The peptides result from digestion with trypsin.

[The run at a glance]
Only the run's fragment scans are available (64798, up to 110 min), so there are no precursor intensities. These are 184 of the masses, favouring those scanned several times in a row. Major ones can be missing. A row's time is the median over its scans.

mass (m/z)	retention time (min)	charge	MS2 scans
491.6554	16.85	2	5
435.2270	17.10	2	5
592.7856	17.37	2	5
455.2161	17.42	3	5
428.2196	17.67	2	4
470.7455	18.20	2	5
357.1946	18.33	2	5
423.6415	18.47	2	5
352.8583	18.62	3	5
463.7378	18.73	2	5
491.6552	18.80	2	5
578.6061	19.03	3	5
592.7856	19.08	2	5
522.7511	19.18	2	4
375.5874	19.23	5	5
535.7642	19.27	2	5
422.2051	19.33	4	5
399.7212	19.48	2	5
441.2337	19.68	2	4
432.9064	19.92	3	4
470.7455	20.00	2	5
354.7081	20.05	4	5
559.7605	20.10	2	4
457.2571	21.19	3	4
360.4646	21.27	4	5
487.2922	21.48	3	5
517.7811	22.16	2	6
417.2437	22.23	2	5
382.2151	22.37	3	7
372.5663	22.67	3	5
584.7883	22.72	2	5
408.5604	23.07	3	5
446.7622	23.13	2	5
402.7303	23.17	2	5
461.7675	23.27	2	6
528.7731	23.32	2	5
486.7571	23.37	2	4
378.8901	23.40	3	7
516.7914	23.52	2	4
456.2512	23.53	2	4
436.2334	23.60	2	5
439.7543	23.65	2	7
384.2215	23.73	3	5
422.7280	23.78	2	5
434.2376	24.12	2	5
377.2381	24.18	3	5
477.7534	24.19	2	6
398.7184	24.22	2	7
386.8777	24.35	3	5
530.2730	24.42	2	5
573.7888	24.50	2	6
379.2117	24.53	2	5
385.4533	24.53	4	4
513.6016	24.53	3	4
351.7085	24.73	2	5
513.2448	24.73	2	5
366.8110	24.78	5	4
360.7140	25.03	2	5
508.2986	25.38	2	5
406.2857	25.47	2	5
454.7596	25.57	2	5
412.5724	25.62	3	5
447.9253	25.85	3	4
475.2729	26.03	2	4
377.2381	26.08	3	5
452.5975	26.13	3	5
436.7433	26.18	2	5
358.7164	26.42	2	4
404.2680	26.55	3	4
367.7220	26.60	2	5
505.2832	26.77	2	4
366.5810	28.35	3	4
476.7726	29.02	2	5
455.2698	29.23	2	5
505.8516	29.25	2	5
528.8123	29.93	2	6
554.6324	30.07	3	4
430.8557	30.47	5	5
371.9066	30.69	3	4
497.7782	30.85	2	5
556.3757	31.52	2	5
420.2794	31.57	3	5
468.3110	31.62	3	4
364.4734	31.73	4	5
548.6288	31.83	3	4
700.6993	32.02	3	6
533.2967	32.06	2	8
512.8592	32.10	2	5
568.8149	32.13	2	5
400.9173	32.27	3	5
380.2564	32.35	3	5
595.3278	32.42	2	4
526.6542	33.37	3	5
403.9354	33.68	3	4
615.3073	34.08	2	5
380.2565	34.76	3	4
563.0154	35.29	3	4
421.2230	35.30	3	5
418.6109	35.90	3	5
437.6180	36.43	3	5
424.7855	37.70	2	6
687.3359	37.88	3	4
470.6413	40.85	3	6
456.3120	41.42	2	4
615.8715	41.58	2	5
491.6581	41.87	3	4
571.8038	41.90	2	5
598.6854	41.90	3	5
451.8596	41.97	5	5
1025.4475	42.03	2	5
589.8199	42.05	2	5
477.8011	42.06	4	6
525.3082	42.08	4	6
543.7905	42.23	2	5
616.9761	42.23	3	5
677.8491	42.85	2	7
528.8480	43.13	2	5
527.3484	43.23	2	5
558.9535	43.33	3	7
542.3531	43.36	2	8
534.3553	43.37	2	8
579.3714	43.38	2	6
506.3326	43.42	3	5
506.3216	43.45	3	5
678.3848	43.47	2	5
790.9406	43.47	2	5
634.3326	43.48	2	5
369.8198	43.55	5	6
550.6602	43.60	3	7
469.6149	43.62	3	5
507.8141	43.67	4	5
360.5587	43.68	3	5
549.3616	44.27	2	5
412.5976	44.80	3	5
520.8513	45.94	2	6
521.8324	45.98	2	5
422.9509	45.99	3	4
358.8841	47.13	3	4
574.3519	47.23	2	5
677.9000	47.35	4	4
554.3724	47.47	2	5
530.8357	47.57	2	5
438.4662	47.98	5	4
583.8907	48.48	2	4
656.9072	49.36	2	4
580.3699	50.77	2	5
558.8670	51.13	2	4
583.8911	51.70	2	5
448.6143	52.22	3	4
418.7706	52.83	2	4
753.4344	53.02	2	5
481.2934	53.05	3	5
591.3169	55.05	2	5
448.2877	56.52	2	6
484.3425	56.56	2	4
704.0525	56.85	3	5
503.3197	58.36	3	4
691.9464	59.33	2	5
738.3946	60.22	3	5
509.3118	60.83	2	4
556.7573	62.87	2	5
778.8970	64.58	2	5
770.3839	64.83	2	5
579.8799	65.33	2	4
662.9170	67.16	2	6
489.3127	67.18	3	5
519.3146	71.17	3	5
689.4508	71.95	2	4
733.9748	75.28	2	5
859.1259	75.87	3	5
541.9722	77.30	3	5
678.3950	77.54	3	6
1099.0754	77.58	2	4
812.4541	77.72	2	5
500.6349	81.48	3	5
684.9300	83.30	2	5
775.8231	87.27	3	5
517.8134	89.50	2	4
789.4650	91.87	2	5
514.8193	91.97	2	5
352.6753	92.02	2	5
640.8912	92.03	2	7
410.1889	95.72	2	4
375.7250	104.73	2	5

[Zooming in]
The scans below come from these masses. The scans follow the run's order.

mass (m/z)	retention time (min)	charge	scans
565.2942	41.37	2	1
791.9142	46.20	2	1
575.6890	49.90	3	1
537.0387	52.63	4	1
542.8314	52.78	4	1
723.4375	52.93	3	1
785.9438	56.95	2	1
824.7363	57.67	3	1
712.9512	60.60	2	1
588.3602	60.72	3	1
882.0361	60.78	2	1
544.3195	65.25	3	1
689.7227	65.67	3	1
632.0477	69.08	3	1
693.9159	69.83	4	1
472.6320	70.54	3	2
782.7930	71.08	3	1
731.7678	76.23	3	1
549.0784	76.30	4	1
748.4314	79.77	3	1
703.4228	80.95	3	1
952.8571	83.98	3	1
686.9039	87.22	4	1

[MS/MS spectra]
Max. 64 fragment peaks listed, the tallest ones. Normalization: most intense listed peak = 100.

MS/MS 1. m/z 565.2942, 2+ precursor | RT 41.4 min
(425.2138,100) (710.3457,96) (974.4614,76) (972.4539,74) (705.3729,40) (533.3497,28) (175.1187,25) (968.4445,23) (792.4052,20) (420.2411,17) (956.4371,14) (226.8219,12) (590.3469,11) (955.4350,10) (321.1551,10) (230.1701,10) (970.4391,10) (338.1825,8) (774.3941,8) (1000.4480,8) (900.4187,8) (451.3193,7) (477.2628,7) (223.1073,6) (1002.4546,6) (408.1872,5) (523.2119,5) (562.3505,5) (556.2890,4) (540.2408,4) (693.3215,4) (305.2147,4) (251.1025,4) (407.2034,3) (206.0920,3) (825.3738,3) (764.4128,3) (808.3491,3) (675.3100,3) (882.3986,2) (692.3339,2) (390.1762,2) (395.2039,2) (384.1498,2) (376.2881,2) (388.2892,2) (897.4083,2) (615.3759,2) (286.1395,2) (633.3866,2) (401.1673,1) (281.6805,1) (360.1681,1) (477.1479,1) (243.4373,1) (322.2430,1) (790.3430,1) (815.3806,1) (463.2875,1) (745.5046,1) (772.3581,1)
Sequence: [TMTpro]-DGLDSYR
Match confidence: near certain, 99%
Peaks accounted for: y1 (175.1187), int SY-CO (223.1073), int SY (251.1025), int GLD (286.1395), tag ion (305.2147), y2-NH3 (321.1551), y2 (338.1825), y3-H2O (407.2034), y3-NH3 (408.1872), b1 (420.2411), y3 (425.2138), b2 (477.2628), y4-NH3 (523.2119), y4 (540.2408), precursor-H2O^2 (556.2890), a3 (562.3505), b3 (590.3469), y6-H2O (692.3339), y6-NH3 (693.3215), b4 (705.3729), y6 (710.3457), a5 (764.4128), b5-H2O (774.3941), b5 (792.4052)

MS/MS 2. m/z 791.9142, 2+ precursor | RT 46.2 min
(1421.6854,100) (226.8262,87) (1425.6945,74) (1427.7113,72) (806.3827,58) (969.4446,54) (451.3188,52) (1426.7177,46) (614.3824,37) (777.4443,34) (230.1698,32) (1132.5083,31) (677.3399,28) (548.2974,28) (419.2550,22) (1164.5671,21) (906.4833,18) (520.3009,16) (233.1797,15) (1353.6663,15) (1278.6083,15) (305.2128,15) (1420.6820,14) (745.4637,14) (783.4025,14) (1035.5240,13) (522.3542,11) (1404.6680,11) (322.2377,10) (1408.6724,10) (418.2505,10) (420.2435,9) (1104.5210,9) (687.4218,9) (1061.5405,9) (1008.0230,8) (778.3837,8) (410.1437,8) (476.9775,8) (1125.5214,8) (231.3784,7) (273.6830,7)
Sequence: [TMTpro]-NEEEYYK[TMTpro]
Match confidence: near certain, 99%
Peaks accounted for: tag ion (305.2128), b1 (419.2550), y1 (451.3188), a2 (520.3009), b2 (548.2974), y2 (614.3824), b3 (677.3399), y3 (777.4443), a4 (778.3837), precursor-NH3^2 (783.4025), b4 (806.3827), y4 (906.4833), b5 (969.4446), y5 (1035.5240), b6 (1132.5083), y6 (1164.5671)

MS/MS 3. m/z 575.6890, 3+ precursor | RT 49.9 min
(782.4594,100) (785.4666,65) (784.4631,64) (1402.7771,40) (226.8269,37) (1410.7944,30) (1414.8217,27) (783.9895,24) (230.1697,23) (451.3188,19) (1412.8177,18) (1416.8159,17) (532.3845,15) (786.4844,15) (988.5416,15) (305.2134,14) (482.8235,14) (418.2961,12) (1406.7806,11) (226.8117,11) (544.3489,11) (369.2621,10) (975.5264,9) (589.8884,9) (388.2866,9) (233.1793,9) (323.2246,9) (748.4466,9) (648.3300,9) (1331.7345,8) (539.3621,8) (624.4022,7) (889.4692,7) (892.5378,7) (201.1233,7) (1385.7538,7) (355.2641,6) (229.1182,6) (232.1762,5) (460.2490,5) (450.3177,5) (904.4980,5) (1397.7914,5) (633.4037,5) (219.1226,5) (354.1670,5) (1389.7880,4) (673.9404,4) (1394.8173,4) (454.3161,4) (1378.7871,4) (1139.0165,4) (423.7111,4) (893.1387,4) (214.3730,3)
Sequence: [TMTpro]-K[TMTpro]VQLTSVGER
Match confidence: very likely, 90%
Peaks accounted for: tag ion (305.2134), b1^2 (369.2621), y4 (460.2490), b3^2 (482.8235), b4^2 (539.3621), b5^2 (589.8884), b6-H2O^2 (624.4022), b6^2 (633.4037), y6 (648.3300), y8 (889.4692), y9 (988.5416)

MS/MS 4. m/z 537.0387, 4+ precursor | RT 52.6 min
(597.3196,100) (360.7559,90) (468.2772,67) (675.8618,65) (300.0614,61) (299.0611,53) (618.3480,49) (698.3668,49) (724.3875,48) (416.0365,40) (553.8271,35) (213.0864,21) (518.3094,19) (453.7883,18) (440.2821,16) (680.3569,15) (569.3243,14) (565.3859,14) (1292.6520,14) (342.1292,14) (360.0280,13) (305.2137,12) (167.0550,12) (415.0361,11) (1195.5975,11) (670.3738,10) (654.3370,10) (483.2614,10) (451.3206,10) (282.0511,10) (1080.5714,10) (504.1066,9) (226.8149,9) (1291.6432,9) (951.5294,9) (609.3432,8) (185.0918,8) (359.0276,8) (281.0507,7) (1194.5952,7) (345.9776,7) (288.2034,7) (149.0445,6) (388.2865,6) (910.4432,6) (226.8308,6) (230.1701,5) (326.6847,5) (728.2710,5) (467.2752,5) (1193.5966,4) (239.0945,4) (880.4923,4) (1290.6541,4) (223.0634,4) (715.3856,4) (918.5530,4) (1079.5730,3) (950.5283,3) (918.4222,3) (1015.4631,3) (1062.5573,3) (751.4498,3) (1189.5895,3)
Sequence: [TMTpro]-YETPDEAEADIRK[TMTpro]
Match confidence: near certain, 99%
Peaks accounted for: int PD-CO (185.0918), int PD (213.0864), tag ion (305.2137), int PDE (342.1292), y3^2 (360.7559), a1 (440.2821), y1 (451.3206), y5^2 (453.7883), b1 (468.2772), y10^3 (483.2614), y6^2 (518.3094), y7^2 (553.8271), a2 (569.3243), b2 (597.3196), y8-H2O^2 (609.3432), y8^2 (618.3480), a3 (670.3738), y9^2 (675.8618), b3-H2O (680.3569), b3 (698.3668), y10-H2O^2 (715.3856), y10^2 (724.3875), b5 (910.4432)

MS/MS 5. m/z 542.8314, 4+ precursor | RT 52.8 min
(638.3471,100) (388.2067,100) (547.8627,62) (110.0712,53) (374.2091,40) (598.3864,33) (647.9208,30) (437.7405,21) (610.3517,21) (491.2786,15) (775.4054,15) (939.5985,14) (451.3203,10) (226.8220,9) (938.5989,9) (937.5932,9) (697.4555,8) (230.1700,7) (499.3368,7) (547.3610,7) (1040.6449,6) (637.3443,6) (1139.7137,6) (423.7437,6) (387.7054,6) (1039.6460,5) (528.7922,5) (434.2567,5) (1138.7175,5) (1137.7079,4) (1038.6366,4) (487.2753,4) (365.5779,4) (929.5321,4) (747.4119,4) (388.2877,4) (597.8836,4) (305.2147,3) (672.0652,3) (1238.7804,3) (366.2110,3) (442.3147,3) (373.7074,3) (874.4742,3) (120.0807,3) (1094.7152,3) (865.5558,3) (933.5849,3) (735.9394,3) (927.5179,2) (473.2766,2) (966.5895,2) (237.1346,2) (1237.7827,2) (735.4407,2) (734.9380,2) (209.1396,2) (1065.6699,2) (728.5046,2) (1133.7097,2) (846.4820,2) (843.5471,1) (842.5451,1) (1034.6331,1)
Sequence: [TMTpro]-EGFHVVTPNK[TMTpro]K[TMTpro]
Match confidence: near certain, 99%
Peaks accounted for: imm(H) (110.0712), imm(F) (120.0807), int HV-CO (209.1396), int HV (237.1346), tag ion (305.2147), y4^3 (365.5779), b4^2 (388.2067), b1 (434.2567), b5^2 (437.7405), y2^2 (442.3147), y1 (451.3203), b6^2 (487.2753), b2 (491.2786), y3^2 (499.3368), b7-H2O^2 (528.7922), y4^2 (547.8627), y5^2 (598.3864), a3 (610.3517), b3 (638.3471), y6^2 (647.9208), y7^2 (697.4555), a4 (747.4119), b4 (775.4054), a5 (846.4820), b5 (874.4742), y4 (1094.7152)

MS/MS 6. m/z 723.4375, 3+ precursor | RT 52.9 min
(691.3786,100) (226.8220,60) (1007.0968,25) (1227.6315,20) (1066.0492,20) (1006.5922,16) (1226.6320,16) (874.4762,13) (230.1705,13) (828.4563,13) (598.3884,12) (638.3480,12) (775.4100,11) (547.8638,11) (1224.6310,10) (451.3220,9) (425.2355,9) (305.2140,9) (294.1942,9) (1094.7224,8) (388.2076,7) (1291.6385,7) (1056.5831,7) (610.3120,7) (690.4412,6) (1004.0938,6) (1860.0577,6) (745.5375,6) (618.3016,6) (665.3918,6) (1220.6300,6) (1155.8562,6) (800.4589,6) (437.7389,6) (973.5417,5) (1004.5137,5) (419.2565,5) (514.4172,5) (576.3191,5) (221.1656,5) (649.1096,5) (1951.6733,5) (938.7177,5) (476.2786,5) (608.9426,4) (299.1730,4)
The same neutral mass as scan 5, in a different charge state and at about the same time. Recurring here: scan 5's b4, b4^2, b5, b5^2, y1, y4, y4^2 and y5^2.
Sequence: [TMTpro]-EGFHVVTPNK[TMTpro]K[TMTpro]
Match confidence: near certain, 99%
Peaks accounted for: tag ion (305.2140), b4^2 (388.2076), b5^2 (437.7389), y1 (451.3220), y4^2 (547.8638), y5^2 (598.3884), b3 (638.3480), b4 (775.4100), b5 (874.4762), b6 (973.5417), b7-H2O (1056.5831), y4 (1094.7224)

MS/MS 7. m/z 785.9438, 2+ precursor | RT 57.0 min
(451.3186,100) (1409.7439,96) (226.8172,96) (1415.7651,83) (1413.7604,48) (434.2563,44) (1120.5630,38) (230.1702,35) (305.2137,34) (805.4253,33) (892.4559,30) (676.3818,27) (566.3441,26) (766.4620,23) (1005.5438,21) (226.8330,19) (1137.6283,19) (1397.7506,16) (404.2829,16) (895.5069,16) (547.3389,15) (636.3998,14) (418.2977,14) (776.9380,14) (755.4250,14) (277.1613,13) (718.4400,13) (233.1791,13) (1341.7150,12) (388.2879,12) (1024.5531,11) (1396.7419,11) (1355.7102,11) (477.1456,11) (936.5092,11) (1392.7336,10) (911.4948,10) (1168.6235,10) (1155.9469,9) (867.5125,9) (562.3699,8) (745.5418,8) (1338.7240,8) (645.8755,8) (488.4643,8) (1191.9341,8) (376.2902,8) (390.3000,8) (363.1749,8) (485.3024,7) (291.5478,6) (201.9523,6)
Sequence: [TMTpro]-ELEESIDK[TMTpro]
Match confidence: near certain, 99%
Peaks accounted for: tag ion (305.2137), b1 (434.2563), y1 (451.3186), b2 (547.3389), y2 (566.3441), b3 (676.3818), y4 (766.4620), precursor-H2O^2 (776.9380), b4 (805.4253), b5 (892.4559), y5 (895.5069), b6 (1005.5438), y6 (1024.5531), b7 (1120.5630), y7 (1137.6283)

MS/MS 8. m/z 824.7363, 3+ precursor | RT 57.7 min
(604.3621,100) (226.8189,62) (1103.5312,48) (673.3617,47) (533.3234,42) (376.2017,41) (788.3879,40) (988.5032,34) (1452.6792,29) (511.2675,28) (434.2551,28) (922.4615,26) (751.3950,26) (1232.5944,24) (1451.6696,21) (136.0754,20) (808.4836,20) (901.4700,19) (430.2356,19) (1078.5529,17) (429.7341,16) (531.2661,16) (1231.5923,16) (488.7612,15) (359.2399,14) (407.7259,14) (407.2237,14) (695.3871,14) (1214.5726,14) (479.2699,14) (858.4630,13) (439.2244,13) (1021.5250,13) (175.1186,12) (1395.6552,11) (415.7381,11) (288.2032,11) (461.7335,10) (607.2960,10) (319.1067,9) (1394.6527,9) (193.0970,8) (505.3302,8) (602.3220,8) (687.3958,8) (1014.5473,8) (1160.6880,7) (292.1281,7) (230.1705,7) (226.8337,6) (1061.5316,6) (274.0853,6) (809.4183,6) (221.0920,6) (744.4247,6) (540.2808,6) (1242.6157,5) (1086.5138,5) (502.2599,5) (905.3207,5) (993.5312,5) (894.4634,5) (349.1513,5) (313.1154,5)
Sequence: [TMTpro]-EVAM[Oxidation]GNVGYQDSLDANEAIR
Match confidence: near certain, 99%
Peaks accounted for: imm(Y) (136.0754), y1 (175.1186), int GY-CO (193.0970), int GY (221.0920), y2 (288.2032), int YQ (292.1281), int M[Oxidation]GN (319.1067), int GYQ (349.1513), y3 (359.2399), b1 (434.2551), a2 (505.3302), b2 (533.3234), y5 (602.3220), b3 (604.3621), y11-H2O^2 (607.2960), y6 (673.3617), b4-CH4SO (687.3958), b5-CH4SO (744.4247), b4 (751.3950), y7 (788.3879), b6-CH4SO (858.4630), a6 (894.4634), y8 (901.4700), b6 (922.4615), y9 (988.5032), a7 (993.5312), b8-CH4SO (1014.5473), b7 (1021.5250), b8-NH3 (1061.5316), b8 (1078.5529), y10-NH3 (1086.5138), y10 (1103.5312), y11-NH3 (1214.5726), y11 (1231.5923), y11 isotope (1232.5944), y12 (1394.6527), y12 isotope (1395.6552), y13 (1451.6696), y13 isotope (1452.6792)

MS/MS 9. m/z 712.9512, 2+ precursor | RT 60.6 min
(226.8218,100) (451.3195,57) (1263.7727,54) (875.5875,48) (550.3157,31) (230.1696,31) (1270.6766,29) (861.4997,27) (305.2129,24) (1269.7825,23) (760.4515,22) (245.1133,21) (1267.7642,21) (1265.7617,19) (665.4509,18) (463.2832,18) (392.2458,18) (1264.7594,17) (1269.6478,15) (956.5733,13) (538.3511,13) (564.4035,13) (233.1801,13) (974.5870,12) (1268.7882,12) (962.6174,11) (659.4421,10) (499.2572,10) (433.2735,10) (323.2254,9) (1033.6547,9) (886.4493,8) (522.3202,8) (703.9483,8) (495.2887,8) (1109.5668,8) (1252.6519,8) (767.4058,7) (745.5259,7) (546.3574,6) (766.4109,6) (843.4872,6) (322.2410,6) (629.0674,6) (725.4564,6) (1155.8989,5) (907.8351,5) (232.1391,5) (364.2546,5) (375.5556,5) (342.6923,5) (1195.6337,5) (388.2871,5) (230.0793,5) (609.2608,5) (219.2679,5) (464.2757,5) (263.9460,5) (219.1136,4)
Sequence: [TMTpro]-SASPLTIK[TMTpro]
Match confidence: near certain, 99%
Peaks accounted for: tag ion (305.2129), a1 (364.2546), b1 (392.2458), y1 (451.3195), b2 (463.2832), a3 (522.3202), b3 (550.3157), y2 (564.4035), y3 (665.4509), precursor-H2O^2 (703.9483), b5 (760.4515), b6-H2O (843.4872), b6 (861.4997), y5 (875.5875), b7-H2O (956.5733), y6 (962.6174), b7 (974.5870), y7 (1033.6547)

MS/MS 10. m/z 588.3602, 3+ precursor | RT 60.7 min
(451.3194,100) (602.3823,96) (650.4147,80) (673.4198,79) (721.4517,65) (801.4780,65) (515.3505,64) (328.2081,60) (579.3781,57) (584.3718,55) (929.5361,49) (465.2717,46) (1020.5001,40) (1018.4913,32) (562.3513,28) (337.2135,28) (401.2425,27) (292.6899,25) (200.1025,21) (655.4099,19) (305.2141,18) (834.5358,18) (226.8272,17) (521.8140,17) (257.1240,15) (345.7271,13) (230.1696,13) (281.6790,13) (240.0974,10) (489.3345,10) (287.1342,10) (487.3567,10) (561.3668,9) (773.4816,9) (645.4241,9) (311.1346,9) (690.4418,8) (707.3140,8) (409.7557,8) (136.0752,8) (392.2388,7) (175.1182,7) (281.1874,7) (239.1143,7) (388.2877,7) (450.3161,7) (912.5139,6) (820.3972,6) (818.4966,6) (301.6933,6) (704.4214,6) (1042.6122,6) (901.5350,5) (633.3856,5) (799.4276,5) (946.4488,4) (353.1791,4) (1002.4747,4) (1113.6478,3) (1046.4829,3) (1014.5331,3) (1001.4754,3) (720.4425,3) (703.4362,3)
Sequence: [TMTpro]-PLSAQQLAAQK[TMTpro]
Match confidence: near certain, 99%
Peaks accounted for: int AQ (200.1025), int QQ (257.1240), y2-NH3^2 (281.6790), int SAQ (287.1342), tag ion (305.2141), y1 (451.3194), a2 (487.3567), b2 (515.3505), y2-H2O (561.3668), y2-NH3 (562.3513), y2 (579.3781), b3-H2O (584.3718), b3 (602.3823), y3-NH3 (633.3856), a4 (645.4241), y3 (650.4147), b4-H2O (655.4099), b4 (673.4198), y4-H2O (703.4362), y4-NH3 (704.4214), y4 (721.4517), a5 (773.4816), b5 (801.4780), y5 (834.5358), a6 (901.5350), b6-NH3 (912.5139), b6 (929.5361), b7 (1042.6122), b8 (1113.6478)

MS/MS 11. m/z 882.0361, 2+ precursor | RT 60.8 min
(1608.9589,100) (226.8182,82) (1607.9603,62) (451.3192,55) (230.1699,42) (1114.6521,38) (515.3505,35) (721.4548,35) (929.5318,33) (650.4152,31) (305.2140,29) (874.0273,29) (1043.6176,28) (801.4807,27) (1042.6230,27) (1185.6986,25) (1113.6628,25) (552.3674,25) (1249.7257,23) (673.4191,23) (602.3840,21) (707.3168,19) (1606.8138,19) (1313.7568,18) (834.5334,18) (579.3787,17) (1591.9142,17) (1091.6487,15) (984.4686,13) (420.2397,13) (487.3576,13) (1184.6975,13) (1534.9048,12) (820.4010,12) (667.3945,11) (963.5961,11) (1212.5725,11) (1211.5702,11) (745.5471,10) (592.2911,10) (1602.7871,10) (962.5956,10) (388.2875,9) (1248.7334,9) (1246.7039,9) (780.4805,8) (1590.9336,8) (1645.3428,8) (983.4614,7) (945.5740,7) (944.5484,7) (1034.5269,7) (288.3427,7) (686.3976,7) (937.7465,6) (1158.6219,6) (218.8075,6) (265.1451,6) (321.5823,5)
The same neutral mass as scan 10, at another charge and at about the same time. Shared peaks include that scan's b6, b7, b8, y1, y2, y3, y4 and y5.
Sequence: [TMTpro]-PLSAQQLAAQK[TMTpro]
Match confidence: near certain, 99%
Peaks accounted for: tag ion (305.2140), y1 (451.3192), a2 (487.3576), b2 (515.3505), y2 (579.3787), b3 (602.3840), y3 (650.4152), b4 (673.4191), y4 (721.4548), b5 (801.4807), y5 (834.5334), b6 (929.5318), y6-NH3 (945.5740), y6 (962.5956), y6 isotope (963.5961), b7 (1042.6230), b7 isotope (1043.6176), b8 (1113.6628), b9 (1184.6975), y9 (1248.7334)
Further peaks fit a co-eluting peptide: [TMTpro]-DGDDIYLDTK[TMTpro] [z=2] - y2 (552.3674), b3 (592.2911), y3 (667.3945), b4 (707.3168), y4 (780.4805), b5 (820.4010), b6 (983.4614), b8 (1211.5702)

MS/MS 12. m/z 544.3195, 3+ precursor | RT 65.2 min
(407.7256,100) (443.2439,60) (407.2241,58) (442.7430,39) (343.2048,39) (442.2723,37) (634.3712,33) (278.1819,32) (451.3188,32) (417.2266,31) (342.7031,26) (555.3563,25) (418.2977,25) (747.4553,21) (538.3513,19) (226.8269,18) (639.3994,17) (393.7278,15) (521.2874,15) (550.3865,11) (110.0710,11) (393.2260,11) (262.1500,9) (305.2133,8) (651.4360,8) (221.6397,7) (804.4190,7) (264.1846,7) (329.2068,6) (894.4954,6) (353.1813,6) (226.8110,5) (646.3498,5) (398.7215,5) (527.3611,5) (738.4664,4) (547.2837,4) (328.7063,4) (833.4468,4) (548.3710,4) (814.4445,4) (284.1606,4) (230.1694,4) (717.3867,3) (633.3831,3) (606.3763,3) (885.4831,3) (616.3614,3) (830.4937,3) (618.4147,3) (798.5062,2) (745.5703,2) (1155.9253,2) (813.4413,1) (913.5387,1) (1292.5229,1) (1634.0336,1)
Sequence: [TMTpro]-HLYDFTVK[TMTpro]
Match confidence: near certain, 99%
Peaks accounted for: imm(H) (110.0710), b1^2 (221.6397), b2^2 (278.1819), tag ion (305.2133), b4^2 (417.2266), b1 (442.2723), y1 (451.3188), a2 (527.3611), y2 (550.3865), b2 (555.3563), y3 (651.4360), y4 (798.5062), b4 (833.4468)

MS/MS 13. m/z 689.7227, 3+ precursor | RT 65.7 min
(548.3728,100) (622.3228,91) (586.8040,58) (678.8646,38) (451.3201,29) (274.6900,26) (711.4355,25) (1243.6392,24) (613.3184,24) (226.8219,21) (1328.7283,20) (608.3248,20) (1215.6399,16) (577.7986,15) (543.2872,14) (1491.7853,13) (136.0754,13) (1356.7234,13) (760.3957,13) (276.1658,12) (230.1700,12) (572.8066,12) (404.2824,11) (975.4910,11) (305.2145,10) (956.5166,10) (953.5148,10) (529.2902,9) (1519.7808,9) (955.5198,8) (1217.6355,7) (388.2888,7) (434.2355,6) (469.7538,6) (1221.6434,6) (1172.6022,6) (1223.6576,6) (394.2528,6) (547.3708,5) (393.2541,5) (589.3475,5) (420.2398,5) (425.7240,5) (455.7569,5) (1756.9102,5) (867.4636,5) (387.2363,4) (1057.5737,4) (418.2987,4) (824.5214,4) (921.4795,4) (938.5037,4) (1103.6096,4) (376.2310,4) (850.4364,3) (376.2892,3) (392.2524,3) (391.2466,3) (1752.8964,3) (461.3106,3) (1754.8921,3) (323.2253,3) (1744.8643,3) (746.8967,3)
Sequence: [TMTpro]-RYNEAFSAIYPK[TMTpro]
Match confidence: near certain, 99%
Peaks accounted for: imm(Y) (136.0754), y2^2 (274.6900), tag ion (305.2145), b4-NH3^2 (425.7240), b4^2 (434.2355), y1 (451.3201), b1 (461.3106), b5^2 (469.7538), b6^2 (543.2872), y2 (548.3728), b7-H2O^2 (577.7986), b7^2 (586.8040), b8-H2O^2 (613.3184), b8^2 (622.3228), b9^2 (678.8646), y3 (711.4355), b10^2 (760.3957), y4 (824.5214), b4-NH3 (850.4364), b4 (867.4636), b5-NH3 (921.4795), b5 (938.5037), b7 (1172.6022), a8 (1215.6399), b8 (1243.6392), a9 (1328.7283), b9 (1356.7234), a10 (1491.7853), b10 (1519.7808)

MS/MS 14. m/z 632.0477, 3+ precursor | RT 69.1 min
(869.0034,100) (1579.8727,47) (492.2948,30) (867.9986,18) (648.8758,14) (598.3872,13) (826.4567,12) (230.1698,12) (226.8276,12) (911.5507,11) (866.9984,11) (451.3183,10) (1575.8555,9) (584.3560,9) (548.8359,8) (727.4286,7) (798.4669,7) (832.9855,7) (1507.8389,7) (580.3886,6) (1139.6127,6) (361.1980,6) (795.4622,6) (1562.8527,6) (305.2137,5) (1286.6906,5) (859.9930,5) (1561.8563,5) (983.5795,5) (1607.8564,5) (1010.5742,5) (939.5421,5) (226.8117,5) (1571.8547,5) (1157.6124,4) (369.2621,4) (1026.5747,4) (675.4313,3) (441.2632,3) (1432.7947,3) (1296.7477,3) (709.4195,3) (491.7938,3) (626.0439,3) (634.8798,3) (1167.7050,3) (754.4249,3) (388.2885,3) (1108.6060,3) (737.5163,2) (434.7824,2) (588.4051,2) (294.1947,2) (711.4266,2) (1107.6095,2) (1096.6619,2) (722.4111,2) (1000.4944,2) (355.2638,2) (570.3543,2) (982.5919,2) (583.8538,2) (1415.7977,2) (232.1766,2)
Sequence: [TMTpro]-K[TMTpro]MDLAEFK[TMTpro]
Match confidence: near certain, 99%
Peaks accounted for: tag ion (305.2137), b1^2 (369.2621), b2^2 (434.7824), y1 (451.3183), b3^2 (492.2948), b4^2 (548.8359), b5^2 (584.3560), y2 (598.3872), precursor-H2O^3 (626.0439), b6^2 (648.8758), y3-H2O (709.4195), b7^2 (722.4111), y3 (727.4286), b1 (737.5163), y4 (798.4669), y5 (911.5507), b3 (983.5795), y6 (1026.5747), b4 (1096.6619), y7-H2O (1139.6127), y7 (1157.6124), b5 (1167.7050), b6 (1296.7477)

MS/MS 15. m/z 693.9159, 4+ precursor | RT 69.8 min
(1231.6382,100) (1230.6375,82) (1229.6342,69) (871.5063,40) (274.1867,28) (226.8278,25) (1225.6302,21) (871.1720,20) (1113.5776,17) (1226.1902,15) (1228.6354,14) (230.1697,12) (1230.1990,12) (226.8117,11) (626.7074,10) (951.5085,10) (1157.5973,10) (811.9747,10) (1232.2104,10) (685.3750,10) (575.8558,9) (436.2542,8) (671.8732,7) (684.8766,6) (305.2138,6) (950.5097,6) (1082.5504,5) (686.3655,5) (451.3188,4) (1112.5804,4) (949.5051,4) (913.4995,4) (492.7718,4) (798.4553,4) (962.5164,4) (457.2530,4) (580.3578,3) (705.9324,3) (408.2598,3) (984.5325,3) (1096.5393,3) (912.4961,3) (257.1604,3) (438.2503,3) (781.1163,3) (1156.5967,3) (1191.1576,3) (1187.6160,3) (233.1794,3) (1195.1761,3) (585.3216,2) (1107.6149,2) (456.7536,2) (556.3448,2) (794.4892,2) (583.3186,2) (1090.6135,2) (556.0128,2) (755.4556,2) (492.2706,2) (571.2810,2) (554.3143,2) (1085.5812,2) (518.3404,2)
Sequence: [TMTpro]-GLK[TMTpro]QDIFVRPDTTLEK[TMTpro]
Match confidence: very likely, 90%
Peaks accounted for: tag ion (305.2138), y1 (451.3188), b4^2 (518.3404), y7^2 (554.3143), b9^3 (556.0128), b9^3 isotope (556.3448), b5^2 (575.8558), y2 (580.3578), b11^3 (626.7074), b7^2 (705.9324), b8^2 (755.4556), y4 (794.4892), y11^2 (811.9747), y7 (1107.6149)

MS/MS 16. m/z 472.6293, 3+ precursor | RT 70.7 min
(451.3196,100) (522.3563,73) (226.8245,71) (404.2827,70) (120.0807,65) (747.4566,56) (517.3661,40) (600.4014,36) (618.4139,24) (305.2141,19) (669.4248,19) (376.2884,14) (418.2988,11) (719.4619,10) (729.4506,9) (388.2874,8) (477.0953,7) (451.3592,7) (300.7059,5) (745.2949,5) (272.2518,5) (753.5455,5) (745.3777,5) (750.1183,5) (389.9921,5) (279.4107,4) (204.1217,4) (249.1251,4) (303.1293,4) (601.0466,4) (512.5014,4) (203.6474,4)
Sequence: [TMTpro]-VITEFAK[TMTpro]
Match confidence: near certain, 99%
Peaks accounted for: imm(F) (120.0807), tag ion (305.2141), a1 (376.2884), b1 (404.2827), y1 (451.3196), b2 (517.3661), y2 (522.3563), b3-H2O (600.4014), b3 (618.4139), y3 (669.4248), a4 (719.4619), b4-H2O (729.4506), b4 (747.4566)

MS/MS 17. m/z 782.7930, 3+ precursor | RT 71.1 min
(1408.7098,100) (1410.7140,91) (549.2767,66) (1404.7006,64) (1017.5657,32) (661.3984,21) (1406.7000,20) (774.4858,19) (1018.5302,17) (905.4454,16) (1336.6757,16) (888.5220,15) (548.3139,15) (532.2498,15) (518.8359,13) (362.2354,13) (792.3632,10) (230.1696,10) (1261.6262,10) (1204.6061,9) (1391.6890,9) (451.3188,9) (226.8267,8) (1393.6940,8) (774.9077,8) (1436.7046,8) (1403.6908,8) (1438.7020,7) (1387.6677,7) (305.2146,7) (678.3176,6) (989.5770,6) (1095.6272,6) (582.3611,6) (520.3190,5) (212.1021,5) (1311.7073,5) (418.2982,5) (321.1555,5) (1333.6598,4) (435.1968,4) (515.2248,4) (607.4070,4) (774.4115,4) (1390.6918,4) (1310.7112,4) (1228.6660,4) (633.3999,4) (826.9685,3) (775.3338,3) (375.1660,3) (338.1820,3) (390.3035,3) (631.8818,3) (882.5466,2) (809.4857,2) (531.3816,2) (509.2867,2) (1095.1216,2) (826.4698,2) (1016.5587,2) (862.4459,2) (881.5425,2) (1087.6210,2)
Sequence: [TMTpro]-IAK[TMTpro]DPEFQNIMK[TMTpro]
Match confidence: near certain, 99%
Peaks accounted for: tag ion (305.2146), a1 (390.3035), b1 (418.2982), y1 (451.3188), b4^2 (518.8359), y2 (582.3611), b6^2 (631.8818), y4 (809.4857), b9^2 (826.4698), b9^2 isotope (826.9685), y8 (1310.7112), y8 isotope (1311.7073), y9-NH3 (1408.7098)
Further peaks fit a co-eluting peptide: [TMTpro]-GWLLNEPNYR [z=2] - y2 (338.1820), b2 (548.3139), y4 (549.2767), b3 (661.3984), y5 (678.3176), b4 (774.4858), y6 (792.3632), b5 (888.5220), y7 (905.4454), b6 (1017.5657), y8 (1018.5302), y9 (1204.6061), b8 (1228.6660)

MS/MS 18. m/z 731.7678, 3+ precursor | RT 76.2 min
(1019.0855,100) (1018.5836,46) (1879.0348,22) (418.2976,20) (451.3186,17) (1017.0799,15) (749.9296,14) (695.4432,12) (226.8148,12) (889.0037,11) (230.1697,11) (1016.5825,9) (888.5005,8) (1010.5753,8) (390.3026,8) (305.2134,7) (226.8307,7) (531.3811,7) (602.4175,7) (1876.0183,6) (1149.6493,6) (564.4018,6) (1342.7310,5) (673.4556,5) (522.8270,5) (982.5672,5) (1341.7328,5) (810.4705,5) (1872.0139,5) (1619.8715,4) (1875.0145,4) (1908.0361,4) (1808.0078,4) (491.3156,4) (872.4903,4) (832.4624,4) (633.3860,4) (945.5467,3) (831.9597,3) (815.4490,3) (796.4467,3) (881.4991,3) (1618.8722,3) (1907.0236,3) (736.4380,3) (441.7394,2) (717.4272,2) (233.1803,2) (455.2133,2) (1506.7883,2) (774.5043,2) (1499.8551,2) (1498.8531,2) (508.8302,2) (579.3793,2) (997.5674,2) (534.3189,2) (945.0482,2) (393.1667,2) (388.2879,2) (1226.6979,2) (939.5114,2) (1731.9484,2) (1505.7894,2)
Sequence: [TMTpro]-IIAATNRPLEDMIK[TMTpro]
Match confidence: near certain, 99%
Peaks accounted for: tag ion (305.2134), a1 (390.3026), b1 (418.2976), y1 (451.3186), int PLED (455.2133), b7^2 (522.8270), b2 (531.3811), y2 (564.4018), b3 (602.4175), b4 (673.4556), y3 (695.4432), b11^2 (749.9296), b5 (774.5043), y11^2 (796.4467), y4 (810.4705), b12^2 (815.4490), y12^2 (831.9597), y12^2 isotope (832.4624), y13^2 (888.5005), y13^2 isotope (889.0037), y5 (939.5114), y7 (1149.6493), b11 (1498.8531), b11 isotope (1499.8551)

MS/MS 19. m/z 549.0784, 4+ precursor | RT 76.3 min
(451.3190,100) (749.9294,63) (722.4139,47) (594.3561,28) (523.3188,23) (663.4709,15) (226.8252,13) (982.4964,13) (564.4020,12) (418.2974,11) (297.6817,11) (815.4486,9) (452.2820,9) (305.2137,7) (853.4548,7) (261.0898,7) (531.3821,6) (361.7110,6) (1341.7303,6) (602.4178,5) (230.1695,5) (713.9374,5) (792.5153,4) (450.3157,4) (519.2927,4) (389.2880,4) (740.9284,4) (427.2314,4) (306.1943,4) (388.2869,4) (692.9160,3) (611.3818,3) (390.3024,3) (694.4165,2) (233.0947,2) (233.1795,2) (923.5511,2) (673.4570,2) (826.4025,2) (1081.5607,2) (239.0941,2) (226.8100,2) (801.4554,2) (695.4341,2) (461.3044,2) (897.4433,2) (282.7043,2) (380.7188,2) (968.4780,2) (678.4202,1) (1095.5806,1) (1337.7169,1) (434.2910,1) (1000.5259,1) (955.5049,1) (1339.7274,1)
Same neutral mass as scan 18, at another charge and at about the same time. The peaks in common include that scan's b1, b2, b3, b4, b11^2, b12^2, y1 and y2.
Sequence: [TMTpro]-IIAATNRPLEDMIK[TMTpro]
Match confidence: near certain, 99%
Peaks accounted for: y2^2 (282.7043), tag ion (305.2137), a1 (390.3024), b1 (418.2974), y1-NH3 (434.2910), y1 (451.3190), b2 (531.3821), y2 (564.4020), b3 (602.4178), b4 (673.4570), y3-NH3 (678.4202), b11-H2O^2 (740.9284), b11^2 (749.9294), b12^2 (815.4486)

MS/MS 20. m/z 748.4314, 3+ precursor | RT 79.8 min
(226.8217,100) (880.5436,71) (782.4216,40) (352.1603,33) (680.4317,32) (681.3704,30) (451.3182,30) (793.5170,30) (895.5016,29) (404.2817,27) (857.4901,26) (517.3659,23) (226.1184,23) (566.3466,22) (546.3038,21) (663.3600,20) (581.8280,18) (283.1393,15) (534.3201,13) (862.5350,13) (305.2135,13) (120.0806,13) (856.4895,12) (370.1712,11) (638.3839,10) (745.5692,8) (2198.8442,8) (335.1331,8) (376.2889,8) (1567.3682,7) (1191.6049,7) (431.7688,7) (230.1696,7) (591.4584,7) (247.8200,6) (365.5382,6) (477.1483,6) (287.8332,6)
Sequence: [TMTpro]-VIYLSPQGSVLTDDK[TMTpro]
Match confidence: near certain, 99%
Peaks accounted for: int PQ (226.1184), int PQG (283.1393), tag ion (305.2135), int SPQG (370.1712), a1 (376.2889), b1 (404.2817), y1 (451.3182), b2 (517.3659), y2 (566.3466), y3-H2O (663.3600), b3 (680.4317), y3 (681.3704), y4 (782.4216), b4 (793.5170), b5-H2O (862.5350), b5 (880.5436), y5 (895.5016)

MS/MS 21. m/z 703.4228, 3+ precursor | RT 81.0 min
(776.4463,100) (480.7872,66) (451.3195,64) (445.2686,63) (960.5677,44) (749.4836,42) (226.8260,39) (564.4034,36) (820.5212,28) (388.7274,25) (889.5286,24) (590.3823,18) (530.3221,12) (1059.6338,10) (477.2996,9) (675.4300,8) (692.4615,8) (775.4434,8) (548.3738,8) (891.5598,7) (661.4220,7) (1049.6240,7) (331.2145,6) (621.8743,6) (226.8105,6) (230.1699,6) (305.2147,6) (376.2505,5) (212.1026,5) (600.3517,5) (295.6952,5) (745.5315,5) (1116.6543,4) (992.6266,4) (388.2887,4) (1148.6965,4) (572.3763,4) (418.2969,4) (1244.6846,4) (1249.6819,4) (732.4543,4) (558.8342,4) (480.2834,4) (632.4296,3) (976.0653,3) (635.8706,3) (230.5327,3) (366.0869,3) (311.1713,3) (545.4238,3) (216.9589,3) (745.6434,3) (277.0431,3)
Sequence: [TMTpro]-ATIADLAVGTAAGQIK[TMTpro]
Match confidence: near certain, 99%
Peaks accounted for: tag ion (305.2147), b1 (376.2505), y1 (451.3195), b2 (477.2996), y2 (564.4034), b3-H2O (572.3763), b3 (590.3823), b4 (661.4220), y3-NH3 (675.4300), y3 (692.4615), y4-NH3 (732.4543), y4 (749.4836), b5 (776.4463), y5 (820.5212), b6 (889.5286), y6 (891.5598), b7 (960.5677), y8 (1049.6240), b8 (1059.6338), b9 (1116.6543), y9 (1148.6965)

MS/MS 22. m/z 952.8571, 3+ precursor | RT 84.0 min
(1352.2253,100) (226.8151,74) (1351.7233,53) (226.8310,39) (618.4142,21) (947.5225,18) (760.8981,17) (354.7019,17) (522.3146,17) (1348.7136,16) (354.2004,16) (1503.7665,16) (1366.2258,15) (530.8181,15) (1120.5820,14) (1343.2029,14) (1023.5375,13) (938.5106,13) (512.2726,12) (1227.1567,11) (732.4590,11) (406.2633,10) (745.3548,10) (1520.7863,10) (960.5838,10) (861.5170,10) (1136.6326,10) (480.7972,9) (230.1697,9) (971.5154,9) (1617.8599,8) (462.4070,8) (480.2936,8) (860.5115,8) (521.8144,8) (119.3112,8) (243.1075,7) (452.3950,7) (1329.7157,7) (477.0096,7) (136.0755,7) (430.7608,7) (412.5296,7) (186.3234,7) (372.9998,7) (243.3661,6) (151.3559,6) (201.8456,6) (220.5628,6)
Sequence: [TMTpro]-TVINQVTYLPIASEVTDVNRYR via the M+1 peak
Match confidence: toss-up, 60%
Peaks accounted for: imm(Y) (136.0755), y5^2 (354.2004), y5^2 isotope (354.7019), b1 (406.2633), b3 (618.4142), b4 (732.4590), b5 (860.5115), b5 isotope (861.5170)

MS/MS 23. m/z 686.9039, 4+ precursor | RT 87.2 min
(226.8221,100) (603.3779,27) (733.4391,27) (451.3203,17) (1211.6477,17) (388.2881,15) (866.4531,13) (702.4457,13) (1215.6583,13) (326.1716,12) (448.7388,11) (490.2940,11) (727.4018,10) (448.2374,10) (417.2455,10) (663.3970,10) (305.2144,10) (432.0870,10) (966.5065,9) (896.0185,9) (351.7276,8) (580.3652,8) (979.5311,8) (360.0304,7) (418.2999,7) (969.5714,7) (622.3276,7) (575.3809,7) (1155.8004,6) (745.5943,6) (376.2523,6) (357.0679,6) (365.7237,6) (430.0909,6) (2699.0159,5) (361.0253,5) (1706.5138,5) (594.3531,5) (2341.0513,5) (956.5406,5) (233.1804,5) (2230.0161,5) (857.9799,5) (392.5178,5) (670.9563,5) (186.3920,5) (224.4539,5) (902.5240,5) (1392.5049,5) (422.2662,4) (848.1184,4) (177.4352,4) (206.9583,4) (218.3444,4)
Sequence: [TMTpro]-ANLVAEMK[TMTpro]PLDILM[Oxidation]EK[TMTpro] via the M+1 peak
Match confidence: near certain, 99%
Peaks accounted for: tag ion (305.2144), int PLD (326.1716), b1 (376.2523), y1 (451.3203), b2 (490.2940), a3 (575.3809), y2 (580.3652), b3 (603.3779), y3-CH4SO (663.3970), b4 (702.4457), y3 (727.4018), b8^2 (733.4391), b11^2 (896.0185), b6 (902.5240)

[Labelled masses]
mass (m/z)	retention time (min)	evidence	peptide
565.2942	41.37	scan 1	[TMTpro]-DGLDSYR
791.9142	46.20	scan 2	[TMTpro]-NEEEYYK[TMTpro]
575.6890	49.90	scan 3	[TMTpro]-K[TMTpro]VQLTSVGER
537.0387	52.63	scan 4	[TMTpro]-YETPDEAEADIRK[TMTpro]
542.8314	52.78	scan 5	[TMTpro]-EGFHVVTPNK[TMTpro]K[TMTpro]
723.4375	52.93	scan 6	[TMTpro]-EGFHVVTPNK[TMTpro]K[TMTpro]
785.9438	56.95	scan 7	[TMTpro]-ELEESIDK[TMTpro]
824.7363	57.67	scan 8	[TMTpro]-EVAM[Oxidation]GNVGYQDSLDANEAIR
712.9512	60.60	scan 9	[TMTpro]-SASPLTIK[TMTpro]
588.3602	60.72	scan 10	[TMTpro]-PLSAQQLAAQK[TMTpro]
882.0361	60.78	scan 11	[TMTpro]-PLSAQQLAAQK[TMTpro]
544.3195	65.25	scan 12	[TMTpro]-HLYDFTVK[TMTpro]
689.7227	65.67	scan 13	[TMTpro]-RYNEAFSAIYPK[TMTpro]
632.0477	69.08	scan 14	[TMTpro]-K[TMTpro]MDLAEFK[TMTpro]
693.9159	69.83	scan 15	[TMTpro]-GLK[TMTpro]QDIFVRPDTTLEK[TMTpro]
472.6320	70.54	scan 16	[TMTpro]-VITEFAK[TMTpro]
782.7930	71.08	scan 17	[TMTpro]-IAK[TMTpro]DPEFQNIMK[TMTpro]
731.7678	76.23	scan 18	[TMTpro]-IIAATNRPLEDMIK[TMTpro]
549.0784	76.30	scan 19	[TMTpro]-IIAATNRPLEDMIK[TMTpro]
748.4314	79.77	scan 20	[TMTpro]-VIYLSPQGSVLTDDK[TMTpro]
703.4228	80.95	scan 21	[TMTpro]-ATIADLAVGTAAGQIK[TMTpro]
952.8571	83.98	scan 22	[TMTpro]-TVINQVTYLPIASEVTDVNRYR via the M+1 peak (uncertain)
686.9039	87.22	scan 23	[TMTpro]-ANLVAEMK[TMTpro]PLDILM[Oxidation]EK[TMTpro] via the M+1 peak